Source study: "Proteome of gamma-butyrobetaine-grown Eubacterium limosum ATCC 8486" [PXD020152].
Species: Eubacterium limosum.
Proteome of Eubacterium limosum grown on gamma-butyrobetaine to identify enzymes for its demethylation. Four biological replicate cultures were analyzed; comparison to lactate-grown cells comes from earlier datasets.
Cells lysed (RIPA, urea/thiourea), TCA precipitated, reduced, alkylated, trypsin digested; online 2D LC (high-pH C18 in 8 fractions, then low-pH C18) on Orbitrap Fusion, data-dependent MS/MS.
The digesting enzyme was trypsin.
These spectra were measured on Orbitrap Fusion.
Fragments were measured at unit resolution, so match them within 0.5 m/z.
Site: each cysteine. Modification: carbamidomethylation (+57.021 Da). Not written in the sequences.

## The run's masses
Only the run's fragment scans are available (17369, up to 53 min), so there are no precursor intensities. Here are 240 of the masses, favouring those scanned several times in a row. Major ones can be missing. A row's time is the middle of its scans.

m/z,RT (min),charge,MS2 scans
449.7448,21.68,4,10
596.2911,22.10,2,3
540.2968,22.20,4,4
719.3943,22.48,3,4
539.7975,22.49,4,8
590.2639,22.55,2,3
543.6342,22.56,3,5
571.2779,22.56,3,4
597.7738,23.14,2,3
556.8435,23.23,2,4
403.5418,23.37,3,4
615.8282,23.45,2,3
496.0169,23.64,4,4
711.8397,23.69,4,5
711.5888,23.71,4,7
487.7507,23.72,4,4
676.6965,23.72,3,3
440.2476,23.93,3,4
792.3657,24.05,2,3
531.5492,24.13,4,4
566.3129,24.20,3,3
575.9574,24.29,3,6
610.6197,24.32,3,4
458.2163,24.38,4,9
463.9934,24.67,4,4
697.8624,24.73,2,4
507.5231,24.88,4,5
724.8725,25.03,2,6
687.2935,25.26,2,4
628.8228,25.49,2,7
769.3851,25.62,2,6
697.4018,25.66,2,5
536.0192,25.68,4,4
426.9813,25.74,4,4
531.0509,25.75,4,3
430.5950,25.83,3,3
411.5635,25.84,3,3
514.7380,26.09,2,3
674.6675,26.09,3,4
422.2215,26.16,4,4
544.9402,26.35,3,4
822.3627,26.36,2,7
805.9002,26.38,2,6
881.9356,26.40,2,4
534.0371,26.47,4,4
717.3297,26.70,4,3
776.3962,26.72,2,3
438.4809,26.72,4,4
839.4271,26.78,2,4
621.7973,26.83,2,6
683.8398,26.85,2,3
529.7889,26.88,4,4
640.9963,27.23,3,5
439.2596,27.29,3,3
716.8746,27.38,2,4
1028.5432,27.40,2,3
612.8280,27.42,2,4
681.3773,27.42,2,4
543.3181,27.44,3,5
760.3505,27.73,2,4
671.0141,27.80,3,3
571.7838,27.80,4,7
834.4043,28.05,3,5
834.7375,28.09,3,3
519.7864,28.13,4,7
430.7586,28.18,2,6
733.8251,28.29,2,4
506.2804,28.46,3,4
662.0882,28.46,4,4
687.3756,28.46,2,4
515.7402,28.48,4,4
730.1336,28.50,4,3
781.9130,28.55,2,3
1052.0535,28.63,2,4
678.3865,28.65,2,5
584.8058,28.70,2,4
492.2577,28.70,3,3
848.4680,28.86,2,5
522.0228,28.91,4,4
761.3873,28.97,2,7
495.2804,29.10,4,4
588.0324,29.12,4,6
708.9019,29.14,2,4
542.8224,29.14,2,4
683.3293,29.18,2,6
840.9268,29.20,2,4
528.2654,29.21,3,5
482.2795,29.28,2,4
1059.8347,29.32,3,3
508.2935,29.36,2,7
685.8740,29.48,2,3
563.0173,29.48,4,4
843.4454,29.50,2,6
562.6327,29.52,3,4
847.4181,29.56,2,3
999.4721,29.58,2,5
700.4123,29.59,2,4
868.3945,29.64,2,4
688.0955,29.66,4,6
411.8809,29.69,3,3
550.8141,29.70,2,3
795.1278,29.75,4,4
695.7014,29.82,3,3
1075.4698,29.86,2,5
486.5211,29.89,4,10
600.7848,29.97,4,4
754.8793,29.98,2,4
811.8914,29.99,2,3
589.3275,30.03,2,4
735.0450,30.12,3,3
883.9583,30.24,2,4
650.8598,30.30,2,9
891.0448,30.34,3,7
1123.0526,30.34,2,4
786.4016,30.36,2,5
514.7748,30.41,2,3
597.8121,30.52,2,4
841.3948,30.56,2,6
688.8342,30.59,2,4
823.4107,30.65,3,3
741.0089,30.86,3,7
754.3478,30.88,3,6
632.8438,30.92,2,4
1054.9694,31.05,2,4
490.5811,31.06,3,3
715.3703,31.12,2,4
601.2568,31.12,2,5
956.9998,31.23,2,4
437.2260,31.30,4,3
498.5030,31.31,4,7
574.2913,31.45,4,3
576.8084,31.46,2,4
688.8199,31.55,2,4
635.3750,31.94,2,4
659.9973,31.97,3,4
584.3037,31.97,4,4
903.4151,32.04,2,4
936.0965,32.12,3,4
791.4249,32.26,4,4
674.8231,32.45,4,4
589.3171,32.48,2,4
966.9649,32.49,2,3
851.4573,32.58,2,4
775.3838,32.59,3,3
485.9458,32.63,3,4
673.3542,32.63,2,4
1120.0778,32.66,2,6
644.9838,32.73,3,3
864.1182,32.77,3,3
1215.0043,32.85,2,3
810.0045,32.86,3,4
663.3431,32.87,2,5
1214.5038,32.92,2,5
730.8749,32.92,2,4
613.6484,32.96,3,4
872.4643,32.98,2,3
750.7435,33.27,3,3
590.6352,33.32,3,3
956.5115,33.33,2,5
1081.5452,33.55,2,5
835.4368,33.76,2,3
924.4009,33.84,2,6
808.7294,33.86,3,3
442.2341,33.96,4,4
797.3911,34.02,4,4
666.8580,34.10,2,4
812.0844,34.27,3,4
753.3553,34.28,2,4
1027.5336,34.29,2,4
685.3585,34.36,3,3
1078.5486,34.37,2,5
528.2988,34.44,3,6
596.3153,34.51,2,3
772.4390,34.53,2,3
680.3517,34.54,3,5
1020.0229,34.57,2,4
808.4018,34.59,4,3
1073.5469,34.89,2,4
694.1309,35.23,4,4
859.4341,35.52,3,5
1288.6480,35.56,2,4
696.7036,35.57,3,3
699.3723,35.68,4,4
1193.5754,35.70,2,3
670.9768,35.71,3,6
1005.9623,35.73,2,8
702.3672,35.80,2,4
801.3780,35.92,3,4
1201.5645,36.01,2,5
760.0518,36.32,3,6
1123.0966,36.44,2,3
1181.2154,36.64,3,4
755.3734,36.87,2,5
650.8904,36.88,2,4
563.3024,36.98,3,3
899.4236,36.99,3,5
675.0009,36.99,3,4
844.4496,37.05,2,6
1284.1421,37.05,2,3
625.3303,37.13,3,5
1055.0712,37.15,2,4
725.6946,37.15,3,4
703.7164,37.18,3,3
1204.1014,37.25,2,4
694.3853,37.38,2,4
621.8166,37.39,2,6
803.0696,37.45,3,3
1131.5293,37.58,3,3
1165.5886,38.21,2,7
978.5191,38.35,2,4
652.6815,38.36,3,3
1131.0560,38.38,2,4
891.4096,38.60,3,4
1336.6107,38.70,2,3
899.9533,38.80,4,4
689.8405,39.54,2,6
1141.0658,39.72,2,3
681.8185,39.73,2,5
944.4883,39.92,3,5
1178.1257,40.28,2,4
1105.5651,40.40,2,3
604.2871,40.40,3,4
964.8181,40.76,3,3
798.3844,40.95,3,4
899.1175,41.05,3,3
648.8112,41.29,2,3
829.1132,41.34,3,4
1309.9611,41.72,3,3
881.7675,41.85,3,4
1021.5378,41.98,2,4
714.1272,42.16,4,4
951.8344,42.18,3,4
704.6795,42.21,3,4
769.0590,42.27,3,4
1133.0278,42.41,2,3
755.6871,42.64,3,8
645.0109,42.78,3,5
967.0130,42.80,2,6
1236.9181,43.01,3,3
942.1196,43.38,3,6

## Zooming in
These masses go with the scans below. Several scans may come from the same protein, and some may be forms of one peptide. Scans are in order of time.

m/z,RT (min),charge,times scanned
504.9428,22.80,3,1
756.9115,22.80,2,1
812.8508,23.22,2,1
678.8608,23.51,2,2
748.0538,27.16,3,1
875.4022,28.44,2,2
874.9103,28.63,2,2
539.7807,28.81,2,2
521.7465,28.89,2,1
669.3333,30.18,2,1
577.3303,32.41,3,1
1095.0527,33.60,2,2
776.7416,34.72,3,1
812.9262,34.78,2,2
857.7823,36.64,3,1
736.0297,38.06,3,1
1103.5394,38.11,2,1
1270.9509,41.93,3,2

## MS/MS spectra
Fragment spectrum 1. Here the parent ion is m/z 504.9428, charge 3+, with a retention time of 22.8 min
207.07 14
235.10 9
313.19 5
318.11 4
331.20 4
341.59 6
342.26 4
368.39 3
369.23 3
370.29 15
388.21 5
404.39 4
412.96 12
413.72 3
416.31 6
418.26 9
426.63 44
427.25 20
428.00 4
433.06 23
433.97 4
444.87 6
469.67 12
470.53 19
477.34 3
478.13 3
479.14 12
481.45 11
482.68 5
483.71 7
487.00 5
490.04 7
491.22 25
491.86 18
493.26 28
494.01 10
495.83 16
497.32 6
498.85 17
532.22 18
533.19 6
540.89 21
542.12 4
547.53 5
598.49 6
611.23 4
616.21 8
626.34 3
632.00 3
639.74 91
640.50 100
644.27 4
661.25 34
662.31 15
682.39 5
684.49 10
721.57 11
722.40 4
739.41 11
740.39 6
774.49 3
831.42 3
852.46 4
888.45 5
Labelled peaks:
- 318.11: y3
- 369.23: b3
- 370.29: b7++
- 426.63: b8++
- 433.06: y4
- 433.97: y4 13C
- 444.87: y9++
- 479.14: b4-H2O
- 491.22: b9++
- 497.32: b4
- 498.85: prec-H2O+++
- 532.22: y5
- 533.19: y5 13C
- 540.89: b10++
- 598.49: b11++
- 644.27: y6-NH3
- 661.25: y6
- 662.31: y6 13C
- 682.39: b6
- 739.41: b7
- 740.39: b7 13C
- 774.49: y7
- 831.42: y8
- 852.46: b8
- 888.45: y9
Candidates:
1) RLVQQGGIEVDGNK: almost certain, 99%

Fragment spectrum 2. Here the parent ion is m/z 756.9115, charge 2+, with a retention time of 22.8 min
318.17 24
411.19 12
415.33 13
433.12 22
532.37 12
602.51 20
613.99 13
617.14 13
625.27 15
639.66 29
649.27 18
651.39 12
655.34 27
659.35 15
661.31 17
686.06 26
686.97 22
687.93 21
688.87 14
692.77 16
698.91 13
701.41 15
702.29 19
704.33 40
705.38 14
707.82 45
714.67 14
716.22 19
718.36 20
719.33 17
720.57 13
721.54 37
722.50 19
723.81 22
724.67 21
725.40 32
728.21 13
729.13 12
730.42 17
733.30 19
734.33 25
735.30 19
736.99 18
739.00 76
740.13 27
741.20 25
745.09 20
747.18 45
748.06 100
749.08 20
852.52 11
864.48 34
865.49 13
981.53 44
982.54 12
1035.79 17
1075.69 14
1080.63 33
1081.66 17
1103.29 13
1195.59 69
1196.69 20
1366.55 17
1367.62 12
Same neutral mass as scan 1, in a different charge state and at about the same time. Recurring here: scan 1's b8, y3, y4, y5 and y6.
Labelled peaks:
- 318.17: y3
- 433.12: y4
- 532.37: y5
- 625.27: b5
- 661.31: y6
- 748.06: prec-H2O++
- 852.52: b8
- 981.53: b9
- 982.54: b9 13C
- 1080.63: b10
- 1081.66: b10 13C
- 1195.59: b11
- 1196.69: b11 13C
- 1366.55: b13
- 1367.62: b13 13C
Candidates:
1) RLVQQGGIEVDGNK: almost certain, 99%

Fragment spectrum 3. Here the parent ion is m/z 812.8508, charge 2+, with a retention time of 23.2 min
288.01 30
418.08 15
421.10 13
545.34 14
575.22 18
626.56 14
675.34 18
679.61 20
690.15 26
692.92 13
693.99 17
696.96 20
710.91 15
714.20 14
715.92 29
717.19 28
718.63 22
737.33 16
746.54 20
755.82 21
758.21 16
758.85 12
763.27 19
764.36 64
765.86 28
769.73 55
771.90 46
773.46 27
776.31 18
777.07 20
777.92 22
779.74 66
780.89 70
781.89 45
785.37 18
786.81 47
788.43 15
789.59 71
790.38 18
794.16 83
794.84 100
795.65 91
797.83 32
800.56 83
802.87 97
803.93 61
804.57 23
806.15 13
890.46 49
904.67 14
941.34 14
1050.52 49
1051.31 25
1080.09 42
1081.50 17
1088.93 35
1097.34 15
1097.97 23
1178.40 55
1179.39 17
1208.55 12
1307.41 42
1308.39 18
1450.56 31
Labelled peaks:
- 288.01: y2
- 575.22: b5
- 675.34: y5
- 710.91: y11++
- 717.19: b6-H2O
- 789.59: y6
- 890.46: y7
- 1050.52: y8
- 1178.40: y9
- 1179.39: y9 13C
- 1208.55: b10
- 1307.41: y10
- 1308.39: y10 13C
- 1450.56: b12
Candidates:
1) GM[+15.9949]IEQCTNEEEIR: almost certain, 99%

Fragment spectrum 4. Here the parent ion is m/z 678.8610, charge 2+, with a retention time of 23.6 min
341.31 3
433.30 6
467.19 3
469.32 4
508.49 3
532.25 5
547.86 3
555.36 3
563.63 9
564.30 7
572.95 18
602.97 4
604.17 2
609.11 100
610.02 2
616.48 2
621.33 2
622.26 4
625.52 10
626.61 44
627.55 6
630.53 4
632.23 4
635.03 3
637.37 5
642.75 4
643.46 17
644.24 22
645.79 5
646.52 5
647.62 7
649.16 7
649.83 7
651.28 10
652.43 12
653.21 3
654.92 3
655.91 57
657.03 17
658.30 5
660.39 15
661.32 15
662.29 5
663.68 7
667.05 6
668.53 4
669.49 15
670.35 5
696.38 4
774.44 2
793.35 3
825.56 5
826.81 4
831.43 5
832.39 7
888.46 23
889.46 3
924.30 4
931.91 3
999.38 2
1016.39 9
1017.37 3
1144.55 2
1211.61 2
Compared with scan 1, this peptide measures about 156.10 Da lighter. Shared peaks include scan 1's y4, y5, y7, y8 and y9. Shifted by that mass: scan 1's b4 to 341.31 (b3 here), b8 to 696.38 (b7 here).
Labelled peaks:
- 341.31: b3
- 433.30: y4
- 469.32: b4
- 532.25: y5
- 572.95: y11++
- 643.46: y6-H2O
- 644.24: y6-NH3
- 696.38: b7
- 774.44: y7
- 825.56: b8
- 831.43: y8
- 888.46: y9
- 889.46: y9 13C
- 1016.39: y10
- 1017.37: y10 13C
- 1144.55: y11
Candidates:
1) LVQQGGIEVDGNK: almost certain, 99%

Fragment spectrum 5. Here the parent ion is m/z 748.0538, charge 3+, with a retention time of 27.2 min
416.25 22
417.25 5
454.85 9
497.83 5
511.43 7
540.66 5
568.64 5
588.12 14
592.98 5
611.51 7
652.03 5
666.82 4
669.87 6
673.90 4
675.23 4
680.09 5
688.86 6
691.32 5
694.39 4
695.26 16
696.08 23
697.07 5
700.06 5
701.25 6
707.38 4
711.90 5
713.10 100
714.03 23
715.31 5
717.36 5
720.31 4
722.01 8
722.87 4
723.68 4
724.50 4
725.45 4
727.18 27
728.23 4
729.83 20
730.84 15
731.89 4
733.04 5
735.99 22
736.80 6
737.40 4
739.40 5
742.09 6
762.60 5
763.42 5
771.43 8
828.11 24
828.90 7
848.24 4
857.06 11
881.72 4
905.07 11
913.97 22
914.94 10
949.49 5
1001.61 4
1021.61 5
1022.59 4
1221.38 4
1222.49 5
Labelled peaks:
- 416.25: y4
- 417.25: y4 13C
- 454.85: b8++
- 588.12: y6
- 701.25: y7
- 707.38: b6-NH3
- 771.43: b15++
- 828.11: b16++
- 905.07: b18-H2O++
- 913.97: b18++
- 949.49: y9
- 1021.61: b9
- 1221.38: y13
Candidates:
1) YGHRPIALIGGGTTM[+15.9949]IGDPSGR: highly likely, 90%

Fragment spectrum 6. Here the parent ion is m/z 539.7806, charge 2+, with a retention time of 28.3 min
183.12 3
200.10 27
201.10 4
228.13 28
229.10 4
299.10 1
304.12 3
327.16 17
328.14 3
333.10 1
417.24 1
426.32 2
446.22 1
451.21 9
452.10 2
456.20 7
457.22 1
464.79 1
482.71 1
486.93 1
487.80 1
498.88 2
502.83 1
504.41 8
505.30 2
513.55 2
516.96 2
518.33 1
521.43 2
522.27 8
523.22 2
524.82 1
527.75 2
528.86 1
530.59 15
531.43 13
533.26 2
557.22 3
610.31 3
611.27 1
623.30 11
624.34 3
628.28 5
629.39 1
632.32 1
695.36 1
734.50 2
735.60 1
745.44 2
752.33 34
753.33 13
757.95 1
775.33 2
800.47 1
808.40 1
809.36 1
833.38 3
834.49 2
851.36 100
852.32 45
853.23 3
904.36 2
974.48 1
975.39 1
Labelled peaks:
- 200.10: a2
- 228.13: b2
- 304.12: y2
- 327.16: b3
- 451.21: y3
- 452.10: y3 13C
- 456.20: b4
- 457.22: b4 13C
- 522.27: y4
- 523.22: y4 13C
- 530.59: prec-H2O++
- 557.22: b5
- 610.31: b6-H2O
- 623.30: y5
- 624.34: y5 13C
- 628.28: b6
- 629.39: b6 13C
- 752.33: y6
- 753.33: y6 13C
- 833.38: y7-H2O
- 834.49: y7-H2O 13C
- 851.36: y7
- 852.32: y7 13C
- 904.36: b8
Candidates:
1) NIVETAFER: almost certain, 99%

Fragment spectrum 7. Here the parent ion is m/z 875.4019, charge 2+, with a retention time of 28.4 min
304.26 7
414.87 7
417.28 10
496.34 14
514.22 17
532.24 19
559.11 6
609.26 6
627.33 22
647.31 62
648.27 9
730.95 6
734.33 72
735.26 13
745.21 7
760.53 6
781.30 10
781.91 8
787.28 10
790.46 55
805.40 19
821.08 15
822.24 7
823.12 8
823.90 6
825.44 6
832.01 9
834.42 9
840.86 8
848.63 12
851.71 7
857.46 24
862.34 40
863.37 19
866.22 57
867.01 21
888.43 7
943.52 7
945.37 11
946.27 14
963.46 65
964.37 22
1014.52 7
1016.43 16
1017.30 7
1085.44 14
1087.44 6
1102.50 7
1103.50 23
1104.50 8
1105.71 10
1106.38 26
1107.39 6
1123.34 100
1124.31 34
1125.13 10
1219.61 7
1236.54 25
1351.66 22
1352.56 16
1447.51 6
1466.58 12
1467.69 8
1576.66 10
Labelled peaks:
- 304.26: y2
- 417.28: y3
- 496.34: b5-H2O
- 514.22: b5
- 532.24: y4
- 609.26: b6-H2O
- 627.33: b6
- 647.31: y5
- 648.27: y5 13C
- 734.33: y6
- 735.26: y6 13C
- 781.30: y14-H2O++
- 787.28: b7
- 790.46: y14++
- 805.40: y7
- 862.34: y8
- 863.37: y8 13C
- 866.22: prec-H2O++
- 888.43: b8
- 945.37: b9
- 963.46: y9
- 964.37: y9 13C
- 1016.43: b10
- 1017.30: b10 13C
- 1085.44: b11-H2O
- 1103.50: b11
- 1104.50: b11 13C
- 1106.38: y10-NH3
- 1107.39: y10-NH3 13C
- 1123.34: y10
- 1124.31: y10 13C
- 1219.61: y11-NH3
- 1236.54: y11
- 1351.66: y12
- 1352.56: y12 13C
- 1466.58: y13
- 1467.69: y13 13C
Candidates:
1) VALDDICTGASN[+0.9840]DIER: almost certain, 98%

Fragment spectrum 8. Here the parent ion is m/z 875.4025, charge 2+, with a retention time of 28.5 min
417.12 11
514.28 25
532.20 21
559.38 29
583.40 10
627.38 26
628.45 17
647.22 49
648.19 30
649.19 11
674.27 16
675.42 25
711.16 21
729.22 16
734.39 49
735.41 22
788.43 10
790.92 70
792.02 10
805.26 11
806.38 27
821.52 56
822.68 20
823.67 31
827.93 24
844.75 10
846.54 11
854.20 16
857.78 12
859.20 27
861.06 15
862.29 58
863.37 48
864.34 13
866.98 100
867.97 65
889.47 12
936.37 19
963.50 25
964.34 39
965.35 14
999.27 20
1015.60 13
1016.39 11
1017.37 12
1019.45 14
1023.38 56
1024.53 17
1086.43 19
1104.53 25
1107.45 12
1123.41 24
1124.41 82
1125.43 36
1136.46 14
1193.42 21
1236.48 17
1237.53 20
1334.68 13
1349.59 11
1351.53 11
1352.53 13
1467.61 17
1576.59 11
Same precursor as scan 7 and at about the same time. Recurring here: that scan's y5, y6, y7, y8, y9, y10, y11 and y12.
Labelled peaks:
- 417.12: y3
- 514.28: b5
- 532.20: y4
- 627.38: b6
- 647.22: y5
- 734.39: y6
- 735.41: y6 13C
- 805.26: y7
- 862.29: y8
- 963.50: y9
- 1123.41: y10
- 1236.48: y11
- 1351.53: y12
Candidates:
1) VALDDICTGASN[+0.9840]DIER: highly likely, 95%

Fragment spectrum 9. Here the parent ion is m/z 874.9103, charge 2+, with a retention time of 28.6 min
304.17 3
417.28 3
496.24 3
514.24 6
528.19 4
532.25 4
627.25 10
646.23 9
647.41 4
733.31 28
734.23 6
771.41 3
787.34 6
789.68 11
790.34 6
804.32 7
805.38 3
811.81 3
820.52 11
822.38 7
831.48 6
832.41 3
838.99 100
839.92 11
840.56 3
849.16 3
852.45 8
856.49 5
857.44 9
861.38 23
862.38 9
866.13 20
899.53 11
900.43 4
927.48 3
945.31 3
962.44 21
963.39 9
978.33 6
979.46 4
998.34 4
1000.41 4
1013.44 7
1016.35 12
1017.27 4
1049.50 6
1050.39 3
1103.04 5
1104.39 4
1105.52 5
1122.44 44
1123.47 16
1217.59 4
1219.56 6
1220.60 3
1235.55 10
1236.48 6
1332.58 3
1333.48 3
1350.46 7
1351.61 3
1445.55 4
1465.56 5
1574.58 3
Relative to scan 7, this peptide measures about 0.98 Da lighter. The peaks in common include scan 7's b6, b10, y2, y3 and y4.
Labelled peaks:
- 304.17: y2
- 417.28: y3
- 496.24: b5-H2O
- 532.25: y4
- 627.25: b6
- 646.23: y5
- 647.41: y5 13C
- 733.31: y6
- 734.23: y6 13C
- 789.68: y14++
- 804.32: y7
- 805.38: y7 13C
- 861.38: y8
- 862.38: y8 13C
- 866.13: prec-H2O++
- 927.48: b9-H2O
- 962.44: y9
- 963.39: y9 13C
- 998.34: b10-H2O
- 1016.35: b10
- 1017.27: b10 13C
- 1104.39: y10-H2O
- 1122.44: y10
- 1123.47: y10 13C
- 1235.55: y11
- 1236.48: y11 13C
- 1350.46: y12
- 1351.61: y12 13C
- 1445.55: b14
- 1465.56: y13
- 1574.58: b15
Candidates:
1) VALDDICTGASNDIER: almost certain, 99%

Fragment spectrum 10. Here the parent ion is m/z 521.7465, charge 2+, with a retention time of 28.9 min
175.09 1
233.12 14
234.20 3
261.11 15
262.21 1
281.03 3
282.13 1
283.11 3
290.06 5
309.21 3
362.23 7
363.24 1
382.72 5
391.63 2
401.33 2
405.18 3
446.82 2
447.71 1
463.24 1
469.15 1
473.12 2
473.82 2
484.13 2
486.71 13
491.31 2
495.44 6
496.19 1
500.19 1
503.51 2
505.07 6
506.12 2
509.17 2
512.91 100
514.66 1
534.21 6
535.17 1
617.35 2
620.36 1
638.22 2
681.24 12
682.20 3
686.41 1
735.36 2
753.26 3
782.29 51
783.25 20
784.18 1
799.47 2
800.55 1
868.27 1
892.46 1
Labelled peaks:
- 233.12: a2
- 261.11: b2
- 290.06: y2
- 362.23: b3
- 363.24: b3 13C
- 391.63: y6++
- 405.18: y3
- 512.91: prec-H2O++
- 534.21: y4
- 535.17: y4 13C
- 638.22: b5
- 681.24: y5
- 682.20: y5 13C
- 735.36: b6-H2O
- 753.26: b6
- 782.29: y6
- 783.25: y6 13C
Candidates:
1) FLTFEDDR: almost certain, 99%

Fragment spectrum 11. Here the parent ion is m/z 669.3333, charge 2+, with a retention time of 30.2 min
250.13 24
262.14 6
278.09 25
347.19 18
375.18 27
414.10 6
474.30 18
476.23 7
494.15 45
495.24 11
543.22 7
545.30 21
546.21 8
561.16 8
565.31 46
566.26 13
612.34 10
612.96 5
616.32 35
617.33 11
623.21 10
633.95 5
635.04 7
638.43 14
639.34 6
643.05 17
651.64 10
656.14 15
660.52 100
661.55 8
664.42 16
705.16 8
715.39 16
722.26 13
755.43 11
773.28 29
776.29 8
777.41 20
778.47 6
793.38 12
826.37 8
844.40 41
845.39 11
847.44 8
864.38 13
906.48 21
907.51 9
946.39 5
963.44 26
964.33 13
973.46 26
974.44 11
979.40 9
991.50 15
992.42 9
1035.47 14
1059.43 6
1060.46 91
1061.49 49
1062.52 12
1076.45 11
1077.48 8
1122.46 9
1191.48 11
Labelled peaks:
- 250.13: a2
- 262.14: y2
- 278.09: b2
- 347.19: b3-H2O
- 375.18: y3
- 474.30: y4
- 476.23: b4-H2O
- 494.15: b4
- 495.24: b4 13C
- 545.30: y5
- 546.21: y5 13C
- 612.34: y11++
- 616.32: y6
- 617.33: y6 13C
- 623.21: b5
- 660.52: prec-H2O++
- 705.16: b6-NH3
- 715.39: y7
- 722.26: b6
- 776.29: b7-NH3
- 793.38: b7
- 844.40: y8
- 845.39: y8 13C
- 864.38: b8
- 946.39: b9-NH3
- 963.44: b9
- 964.33: b9 13C
- 973.46: y9
- 974.44: y9 13C
- 1059.43: b10-NH3
- 1060.46: y10
- 1061.49: y10 13C
- 1076.45: b10
- 1077.48: b10 13C
- 1191.48: b11
Candidates:
1) NYSEEVAAVIDK: almost certain, 99%

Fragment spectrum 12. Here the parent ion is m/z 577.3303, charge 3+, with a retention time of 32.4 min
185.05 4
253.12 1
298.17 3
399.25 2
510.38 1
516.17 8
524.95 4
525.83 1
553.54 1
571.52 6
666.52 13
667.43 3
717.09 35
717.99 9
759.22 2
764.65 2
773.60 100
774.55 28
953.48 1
Labelled peaks:
- 185.05: b2
- 298.17: b3
- 399.25: b4
- 524.95: y9++
- 571.52: prec-H2O+++
- 666.52: y12++
- 717.09: y13++
- 773.60: y14++ or y7
Candidates:
1) ALITPADFKDDAIIVK: highly likely, 90%

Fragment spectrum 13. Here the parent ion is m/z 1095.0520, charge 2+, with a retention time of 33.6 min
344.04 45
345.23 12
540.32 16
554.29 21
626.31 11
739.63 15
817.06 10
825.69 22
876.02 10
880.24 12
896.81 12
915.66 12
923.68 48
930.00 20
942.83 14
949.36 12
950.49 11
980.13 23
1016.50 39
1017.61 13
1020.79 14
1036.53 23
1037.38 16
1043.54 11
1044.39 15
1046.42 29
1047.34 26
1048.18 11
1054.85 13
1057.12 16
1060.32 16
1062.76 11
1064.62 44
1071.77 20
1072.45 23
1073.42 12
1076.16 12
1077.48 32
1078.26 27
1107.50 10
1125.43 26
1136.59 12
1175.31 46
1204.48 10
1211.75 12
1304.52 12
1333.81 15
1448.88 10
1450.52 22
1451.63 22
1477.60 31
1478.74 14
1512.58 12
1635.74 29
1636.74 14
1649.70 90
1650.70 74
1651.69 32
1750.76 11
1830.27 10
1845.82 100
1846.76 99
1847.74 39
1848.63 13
Labelled peaks:
- 344.04: y3
- 540.32: y5
- 554.29: b5
- 876.02: y17++
- 923.68: b18++
- 949.36: b9
- 1036.53: b20++ or a10
- 1046.42: b10-H2O
- 1064.62: b10
- 1107.50: y11-H2O
- 1125.43: y11
- 1450.52: y14
- 1451.63: y14 13C
- 1477.60: b14
- 1478.74: b14 13C
- 1635.74: y16
- 1636.74: y16 13C
- 1649.70: b16
- 1650.70: b16 13C
- 1750.76: y17
- 1845.82: b18
- 1846.76: b18 13C
Candidates:
1) LPLDDGKPLDEGNIGDPVPEV: almost certain, 99%

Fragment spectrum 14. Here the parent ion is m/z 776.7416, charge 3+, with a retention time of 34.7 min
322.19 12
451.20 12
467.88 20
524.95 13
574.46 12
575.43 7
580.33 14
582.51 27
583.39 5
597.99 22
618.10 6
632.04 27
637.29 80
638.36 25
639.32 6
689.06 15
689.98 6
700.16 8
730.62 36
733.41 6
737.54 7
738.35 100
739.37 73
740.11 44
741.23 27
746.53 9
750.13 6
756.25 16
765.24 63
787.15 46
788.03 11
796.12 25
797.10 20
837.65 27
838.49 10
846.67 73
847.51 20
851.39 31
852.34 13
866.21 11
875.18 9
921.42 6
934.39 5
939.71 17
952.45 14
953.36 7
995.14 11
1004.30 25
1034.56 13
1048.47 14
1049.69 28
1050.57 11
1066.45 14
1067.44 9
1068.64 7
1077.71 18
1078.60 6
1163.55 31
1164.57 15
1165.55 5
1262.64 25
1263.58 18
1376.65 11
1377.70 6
Labelled peaks:
- 322.19: y2
- 451.20: y3
- 580.33: y4
- 582.51: b10++
- 632.04: b11++
- 637.29: y5
- 638.36: y5 13C
- 689.06: b12++
- 730.62: b13-H2O++
- 738.35: y6
- 787.15: b14-H2O++
- 796.12: b14++
- 837.65: b15-H2O++
- 846.67: b15++
- 851.39: y7
- 852.34: y7 13C
- 875.18: b16++
- 921.42: b8
- 934.39: y8-H2O
- 939.71: b17++
- 952.45: y8
- 953.36: y8 13C
- 995.14: b18-H2O++
- 1004.30: b18++
- 1034.56: b9
- 1048.47: y9-H2O
- 1049.69: y18-H2O++
- 1066.45: y9
- 1067.44: y9 13C
- 1077.71: b19++
- 1163.55: b10
- 1164.57: b10 13C
- 1262.64: b11
- 1263.58: b11 13C
- 1376.65: b12
- 1377.70: b12 13C
Candidates:
1) LVEISEHLLEVNTITGEEFR: almost certain, 99%

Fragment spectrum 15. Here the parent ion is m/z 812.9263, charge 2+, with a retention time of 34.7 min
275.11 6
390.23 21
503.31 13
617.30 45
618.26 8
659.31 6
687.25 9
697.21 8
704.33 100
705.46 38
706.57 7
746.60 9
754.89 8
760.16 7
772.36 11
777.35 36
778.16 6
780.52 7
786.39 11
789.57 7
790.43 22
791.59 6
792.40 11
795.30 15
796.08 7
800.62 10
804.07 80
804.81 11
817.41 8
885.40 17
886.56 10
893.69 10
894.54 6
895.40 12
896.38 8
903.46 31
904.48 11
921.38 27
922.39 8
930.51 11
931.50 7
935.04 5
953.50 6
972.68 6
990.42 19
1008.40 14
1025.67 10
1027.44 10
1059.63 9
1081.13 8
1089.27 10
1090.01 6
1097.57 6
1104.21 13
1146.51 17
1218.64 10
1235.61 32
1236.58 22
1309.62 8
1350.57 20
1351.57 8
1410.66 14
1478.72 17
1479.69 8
Labelled peaks:
- 275.11: y2
- 390.23: y3
- 503.31: y4
- 617.30: y5
- 618.26: y5 13C
- 687.25: y6-NH3
- 704.33: y6
- 705.46: y6 13C
- 790.43: b7-H2O
- 791.59: b7-H2O 13C
- 804.07: prec-H2O++
- 817.41: y7
- 903.46: b8-H2O
- 904.48: b8-H2O 13C
- 921.38: b8
- 922.39: b8 13C
- 930.51: y8
- 931.50: y8 13C
- 990.42: b9-H2O
- 1008.40: b9
- 1059.63: y9
- 1146.51: y10
- 1218.64: b11-NH3
- 1235.61: b11
- 1236.58: b11 13C
- 1309.62: y11
- 1350.57: b12
- 1351.57: b12 13C
- 1410.66: y12
- 1478.72: b13
- 1479.69: b13 13C
Candidates:
1) TLTYSELLSNLDQK: almost certain, 99%

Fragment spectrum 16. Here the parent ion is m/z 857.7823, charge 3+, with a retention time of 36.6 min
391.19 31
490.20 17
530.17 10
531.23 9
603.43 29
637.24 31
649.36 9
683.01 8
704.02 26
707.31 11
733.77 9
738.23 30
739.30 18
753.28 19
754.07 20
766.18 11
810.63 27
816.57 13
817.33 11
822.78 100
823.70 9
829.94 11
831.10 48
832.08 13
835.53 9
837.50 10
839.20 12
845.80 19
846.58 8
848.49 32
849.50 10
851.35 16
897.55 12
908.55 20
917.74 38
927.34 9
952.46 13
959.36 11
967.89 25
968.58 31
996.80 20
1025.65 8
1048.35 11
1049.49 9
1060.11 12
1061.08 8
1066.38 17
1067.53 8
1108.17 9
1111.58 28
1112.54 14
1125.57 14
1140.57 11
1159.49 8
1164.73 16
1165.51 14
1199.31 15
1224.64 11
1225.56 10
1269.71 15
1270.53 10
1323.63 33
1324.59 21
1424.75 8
Compared with scan 14, the neutral mass is about 243.12 Da heavier. Recurring here: scan 14's y5, y6, y7, y8 and y9. Shifted by that mass, divided by the ion's charge: scan 14's b10++ to 704.02 (b12++ here), b11++ to 753.28 (b13++ here), b12++ to 810.63 (b14++ here), b14++ to 917.74 (b16++ here), b15++ to 967.89 (b17++ here).
Labelled peaks:
- 637.24: y5
- 704.02: b12++
- 738.23: y6
- 739.30: y6 13C
- 753.28: b13++
- 810.63: b14++
- 851.35: y7
- 908.55: b16-H2O++
- 917.74: b16++
- 952.46: y8
- 967.89: b17++
- 996.80: b18++
- 1066.38: y9
- 1067.53: y9 13C
- 1108.17: y19++
- 1125.57: b20++
- 1164.73: y20++
- 1165.51: y10
- 1199.31: b21++
Candidates:
1) DKLVEISEHLLEVNTITGEEFR: almost certain, 99%

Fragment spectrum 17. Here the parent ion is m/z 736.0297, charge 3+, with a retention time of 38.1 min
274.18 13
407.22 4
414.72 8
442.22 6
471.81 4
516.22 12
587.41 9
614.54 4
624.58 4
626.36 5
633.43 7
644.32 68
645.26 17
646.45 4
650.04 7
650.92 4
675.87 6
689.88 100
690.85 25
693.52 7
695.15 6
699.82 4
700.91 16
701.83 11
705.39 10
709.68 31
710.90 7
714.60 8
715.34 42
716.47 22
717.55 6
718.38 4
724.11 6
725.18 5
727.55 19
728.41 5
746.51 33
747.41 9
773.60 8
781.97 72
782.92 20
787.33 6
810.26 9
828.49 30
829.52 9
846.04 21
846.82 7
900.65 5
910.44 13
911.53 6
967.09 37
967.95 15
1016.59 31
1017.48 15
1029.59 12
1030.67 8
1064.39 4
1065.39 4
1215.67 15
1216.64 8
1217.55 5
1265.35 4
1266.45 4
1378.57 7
Labelled peaks:
- 274.18: y2
- 407.22: b3
- 414.72: y8++
- 516.22: y4
- 587.41: y5
- 626.36: y6-H2O
- 633.43: b11++
- 644.32: y6
- 645.26: y6 13C
- 689.88: b12++
- 715.34: y7
- 716.47: y7 13C
- 746.51: b13++
- 781.97: b14++
- 810.26: b15++
- 828.49: y8
- 829.52: y8 13C
- 846.04: b16++
- 900.65: y17++
- 910.44: b17++
- 967.09: b18++
- 1016.59: b19++
- 1064.39: b9
- 1265.35: b11
- 1378.57: b12
Candidates:
1) MQFGGNDQWSNIIAGAELVR: almost certain, 99%

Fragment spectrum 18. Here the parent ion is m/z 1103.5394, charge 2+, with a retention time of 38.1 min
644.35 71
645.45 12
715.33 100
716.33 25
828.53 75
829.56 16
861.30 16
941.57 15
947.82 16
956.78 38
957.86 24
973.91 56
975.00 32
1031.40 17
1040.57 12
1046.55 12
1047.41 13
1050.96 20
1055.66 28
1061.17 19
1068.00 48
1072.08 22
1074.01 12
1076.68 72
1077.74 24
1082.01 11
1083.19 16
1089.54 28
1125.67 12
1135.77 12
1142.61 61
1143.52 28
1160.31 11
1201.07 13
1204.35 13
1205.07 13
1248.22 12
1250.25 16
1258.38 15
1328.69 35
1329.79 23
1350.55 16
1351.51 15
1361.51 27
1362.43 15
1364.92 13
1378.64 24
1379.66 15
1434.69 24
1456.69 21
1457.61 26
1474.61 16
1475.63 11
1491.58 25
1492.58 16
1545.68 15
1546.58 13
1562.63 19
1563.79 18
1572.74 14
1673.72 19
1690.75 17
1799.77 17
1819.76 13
The same neutral mass as scan 17, at another charge and at about the same time. Recurring here: scan 17's b12, y6, y7 and y8.
Labelled peaks:
- 644.35: y6
- 645.45: y6 13C
- 715.33: y7
- 716.33: y7 13C
- 828.53: y8
- 829.56: y8 13C
- 861.30: b8-NH3
- 941.57: y9
- 973.91: y18++
- 1047.41: b9-NH3
- 1055.66: y10
- 1125.67: y11-NH3
- 1142.61: y11
- 1143.52: y11 13C
- 1328.69: y12
- 1329.79: y12 13C
- 1361.51: b12-NH3
- 1362.43: b12-NH3 13C
- 1378.64: b12
- 1379.66: b12 13C
- 1456.69: y13
- 1474.61: b13-NH3
- 1475.63: b13-NH3 13C
- 1491.58: b13
- 1492.58: b13 13C
- 1545.68: b14-NH3
- 1546.58: b14-NH3 13C
- 1562.63: b14
- 1563.79: b14 13C
- 1673.72: b16-NH3
- 1690.75: b16
- 1799.77: y17
- 1819.76: b17
Candidates:
1) MQFGGNDQWSNIIAGAELVR: almost certain, 99%

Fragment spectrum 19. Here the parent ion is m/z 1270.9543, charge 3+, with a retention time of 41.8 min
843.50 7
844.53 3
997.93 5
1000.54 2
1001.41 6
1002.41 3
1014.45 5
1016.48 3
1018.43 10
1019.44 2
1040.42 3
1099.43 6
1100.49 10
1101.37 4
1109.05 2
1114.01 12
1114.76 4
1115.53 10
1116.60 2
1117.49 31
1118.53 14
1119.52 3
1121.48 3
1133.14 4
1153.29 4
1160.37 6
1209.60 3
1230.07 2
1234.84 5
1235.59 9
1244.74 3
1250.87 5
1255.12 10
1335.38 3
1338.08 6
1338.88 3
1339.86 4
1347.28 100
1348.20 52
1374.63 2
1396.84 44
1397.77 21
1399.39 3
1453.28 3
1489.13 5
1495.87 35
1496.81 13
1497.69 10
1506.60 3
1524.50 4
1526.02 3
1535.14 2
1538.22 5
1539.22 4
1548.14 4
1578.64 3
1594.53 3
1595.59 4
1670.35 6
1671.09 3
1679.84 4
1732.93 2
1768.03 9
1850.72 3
Labelled peaks:
- 843.50: y7
- 844.53: y7 13C
- 1000.54: b10-H2O
- 1001.41: b10-NH3
- 1002.41: b10-NH3 13C
- 1014.45: y9
- 1018.43: b10
- 1019.44: b10 13C
- 1100.49: b11-NH3 or b20-H2O++
- 1109.05: b20++
- 1115.53: y10
- 1116.60: y10 13C
- 1117.49: b11
- 1118.53: b11 13C
- 1234.84: y21++
- 1347.28: y23++
- 1374.63: y12-NH3
- 1396.84: y24++
- 1453.28: y25++
- 1506.60: y13
- 1670.35: y29++
- 1768.03: b32++
Candidates:
1) LANGDSFEAIVPQYLIDEQISDYITGNPDQNIEK isolated at M+1: highly likely, 90%

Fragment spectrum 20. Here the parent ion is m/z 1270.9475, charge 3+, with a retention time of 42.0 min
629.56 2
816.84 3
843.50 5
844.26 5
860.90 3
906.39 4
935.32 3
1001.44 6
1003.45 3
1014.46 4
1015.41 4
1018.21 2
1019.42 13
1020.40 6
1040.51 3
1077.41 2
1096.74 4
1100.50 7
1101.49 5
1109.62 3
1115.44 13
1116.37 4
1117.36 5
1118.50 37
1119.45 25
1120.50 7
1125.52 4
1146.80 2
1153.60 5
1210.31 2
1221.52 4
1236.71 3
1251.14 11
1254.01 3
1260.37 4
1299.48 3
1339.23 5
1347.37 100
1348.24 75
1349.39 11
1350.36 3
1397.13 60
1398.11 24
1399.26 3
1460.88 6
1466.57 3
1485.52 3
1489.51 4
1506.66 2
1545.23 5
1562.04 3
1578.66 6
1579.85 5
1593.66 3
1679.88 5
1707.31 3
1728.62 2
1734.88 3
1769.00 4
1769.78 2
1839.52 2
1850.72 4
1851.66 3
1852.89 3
Labelled peaks:
- 843.50: y7
- 906.39: b9
- 1001.44: b10-H2O
- 1014.46: y9
- 1019.42: b10
- 1020.40: b10 13C
- 1096.74: y19++
- 1109.62: b20++
- 1115.44: y10
- 1116.37: y10 13C
- 1118.50: b11
- 1119.45: b11 13C
- 1347.37: y23++
- 1397.13: y24++
- 1593.66: y14
Candidates:
1) LAN[+0.9840]GDSFEAIVPQYLIDEQISDYITGNPDQNIEK: highly likely, 90%

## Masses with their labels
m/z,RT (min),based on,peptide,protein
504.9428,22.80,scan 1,RLVQQGGIEVDGNK,tyrS
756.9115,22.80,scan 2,RLVQQGGIEVDGNK,tyrS
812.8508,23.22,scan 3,GM[+15.9949]IEQCTNEEEIR,tyrS
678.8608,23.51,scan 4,LVQQGGIEVDGNK,tyrS
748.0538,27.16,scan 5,YGHRPIALIGGGTTM[+15.9949]IGDPSGR,tyrS
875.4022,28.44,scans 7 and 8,VALDDICTGASN[+0.9840]DIER,ftsH
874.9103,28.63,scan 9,VALDDICTGASNDIER,ftsH
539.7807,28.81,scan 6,NIVETAFER,ftsH
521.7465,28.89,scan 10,FLTFEDDR,tyrS
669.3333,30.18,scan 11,NYSEEVAAVIDK,ftsH
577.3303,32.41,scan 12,ALITPADFKDDAIIVK,tyrS
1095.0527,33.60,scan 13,LPLDDGKPLDEGNIGDPVPEV,ftsH
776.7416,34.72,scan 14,LVEISEHLLEVNTITGEEFR,ftsH
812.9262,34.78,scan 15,TLTYSELLSNLDQK,ftsH
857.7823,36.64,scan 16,DKLVEISEHLLEVNTITGEEFR,ftsH
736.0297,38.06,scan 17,MQFGGNDQWSNIIAGAELVR,tyrS
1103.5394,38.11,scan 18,MQFGGNDQWSNIIAGAELVR,tyrS
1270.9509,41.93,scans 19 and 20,LANGDSFEAIVPQYLIDEQISDYITGNPDQNIEK isolated at M+1,ftsH

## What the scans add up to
- Scans 1, 2, 3, 4, 5, 10, 12, 17 and 18: 7 peptides of Tyrosine--tRNA ligase (tyrS, A0ABT5USK4). These scans cover residues 12-24, 62-83, 109-116, 187-206, 362-375 and 381-396 of its 408 residues.
- Scans 6, 7, 8, 9, 11, 13, 14, 15, 16, 19 and 20: 8 peptides of ATP-dependent zinc metalloprotease FtsH (ftsH, A0AAC9QTL7). These scans cover residues 34-47, 63-96, 490-505, 547-558, 562-570, 580-601 and 607-627 of its 627 residues.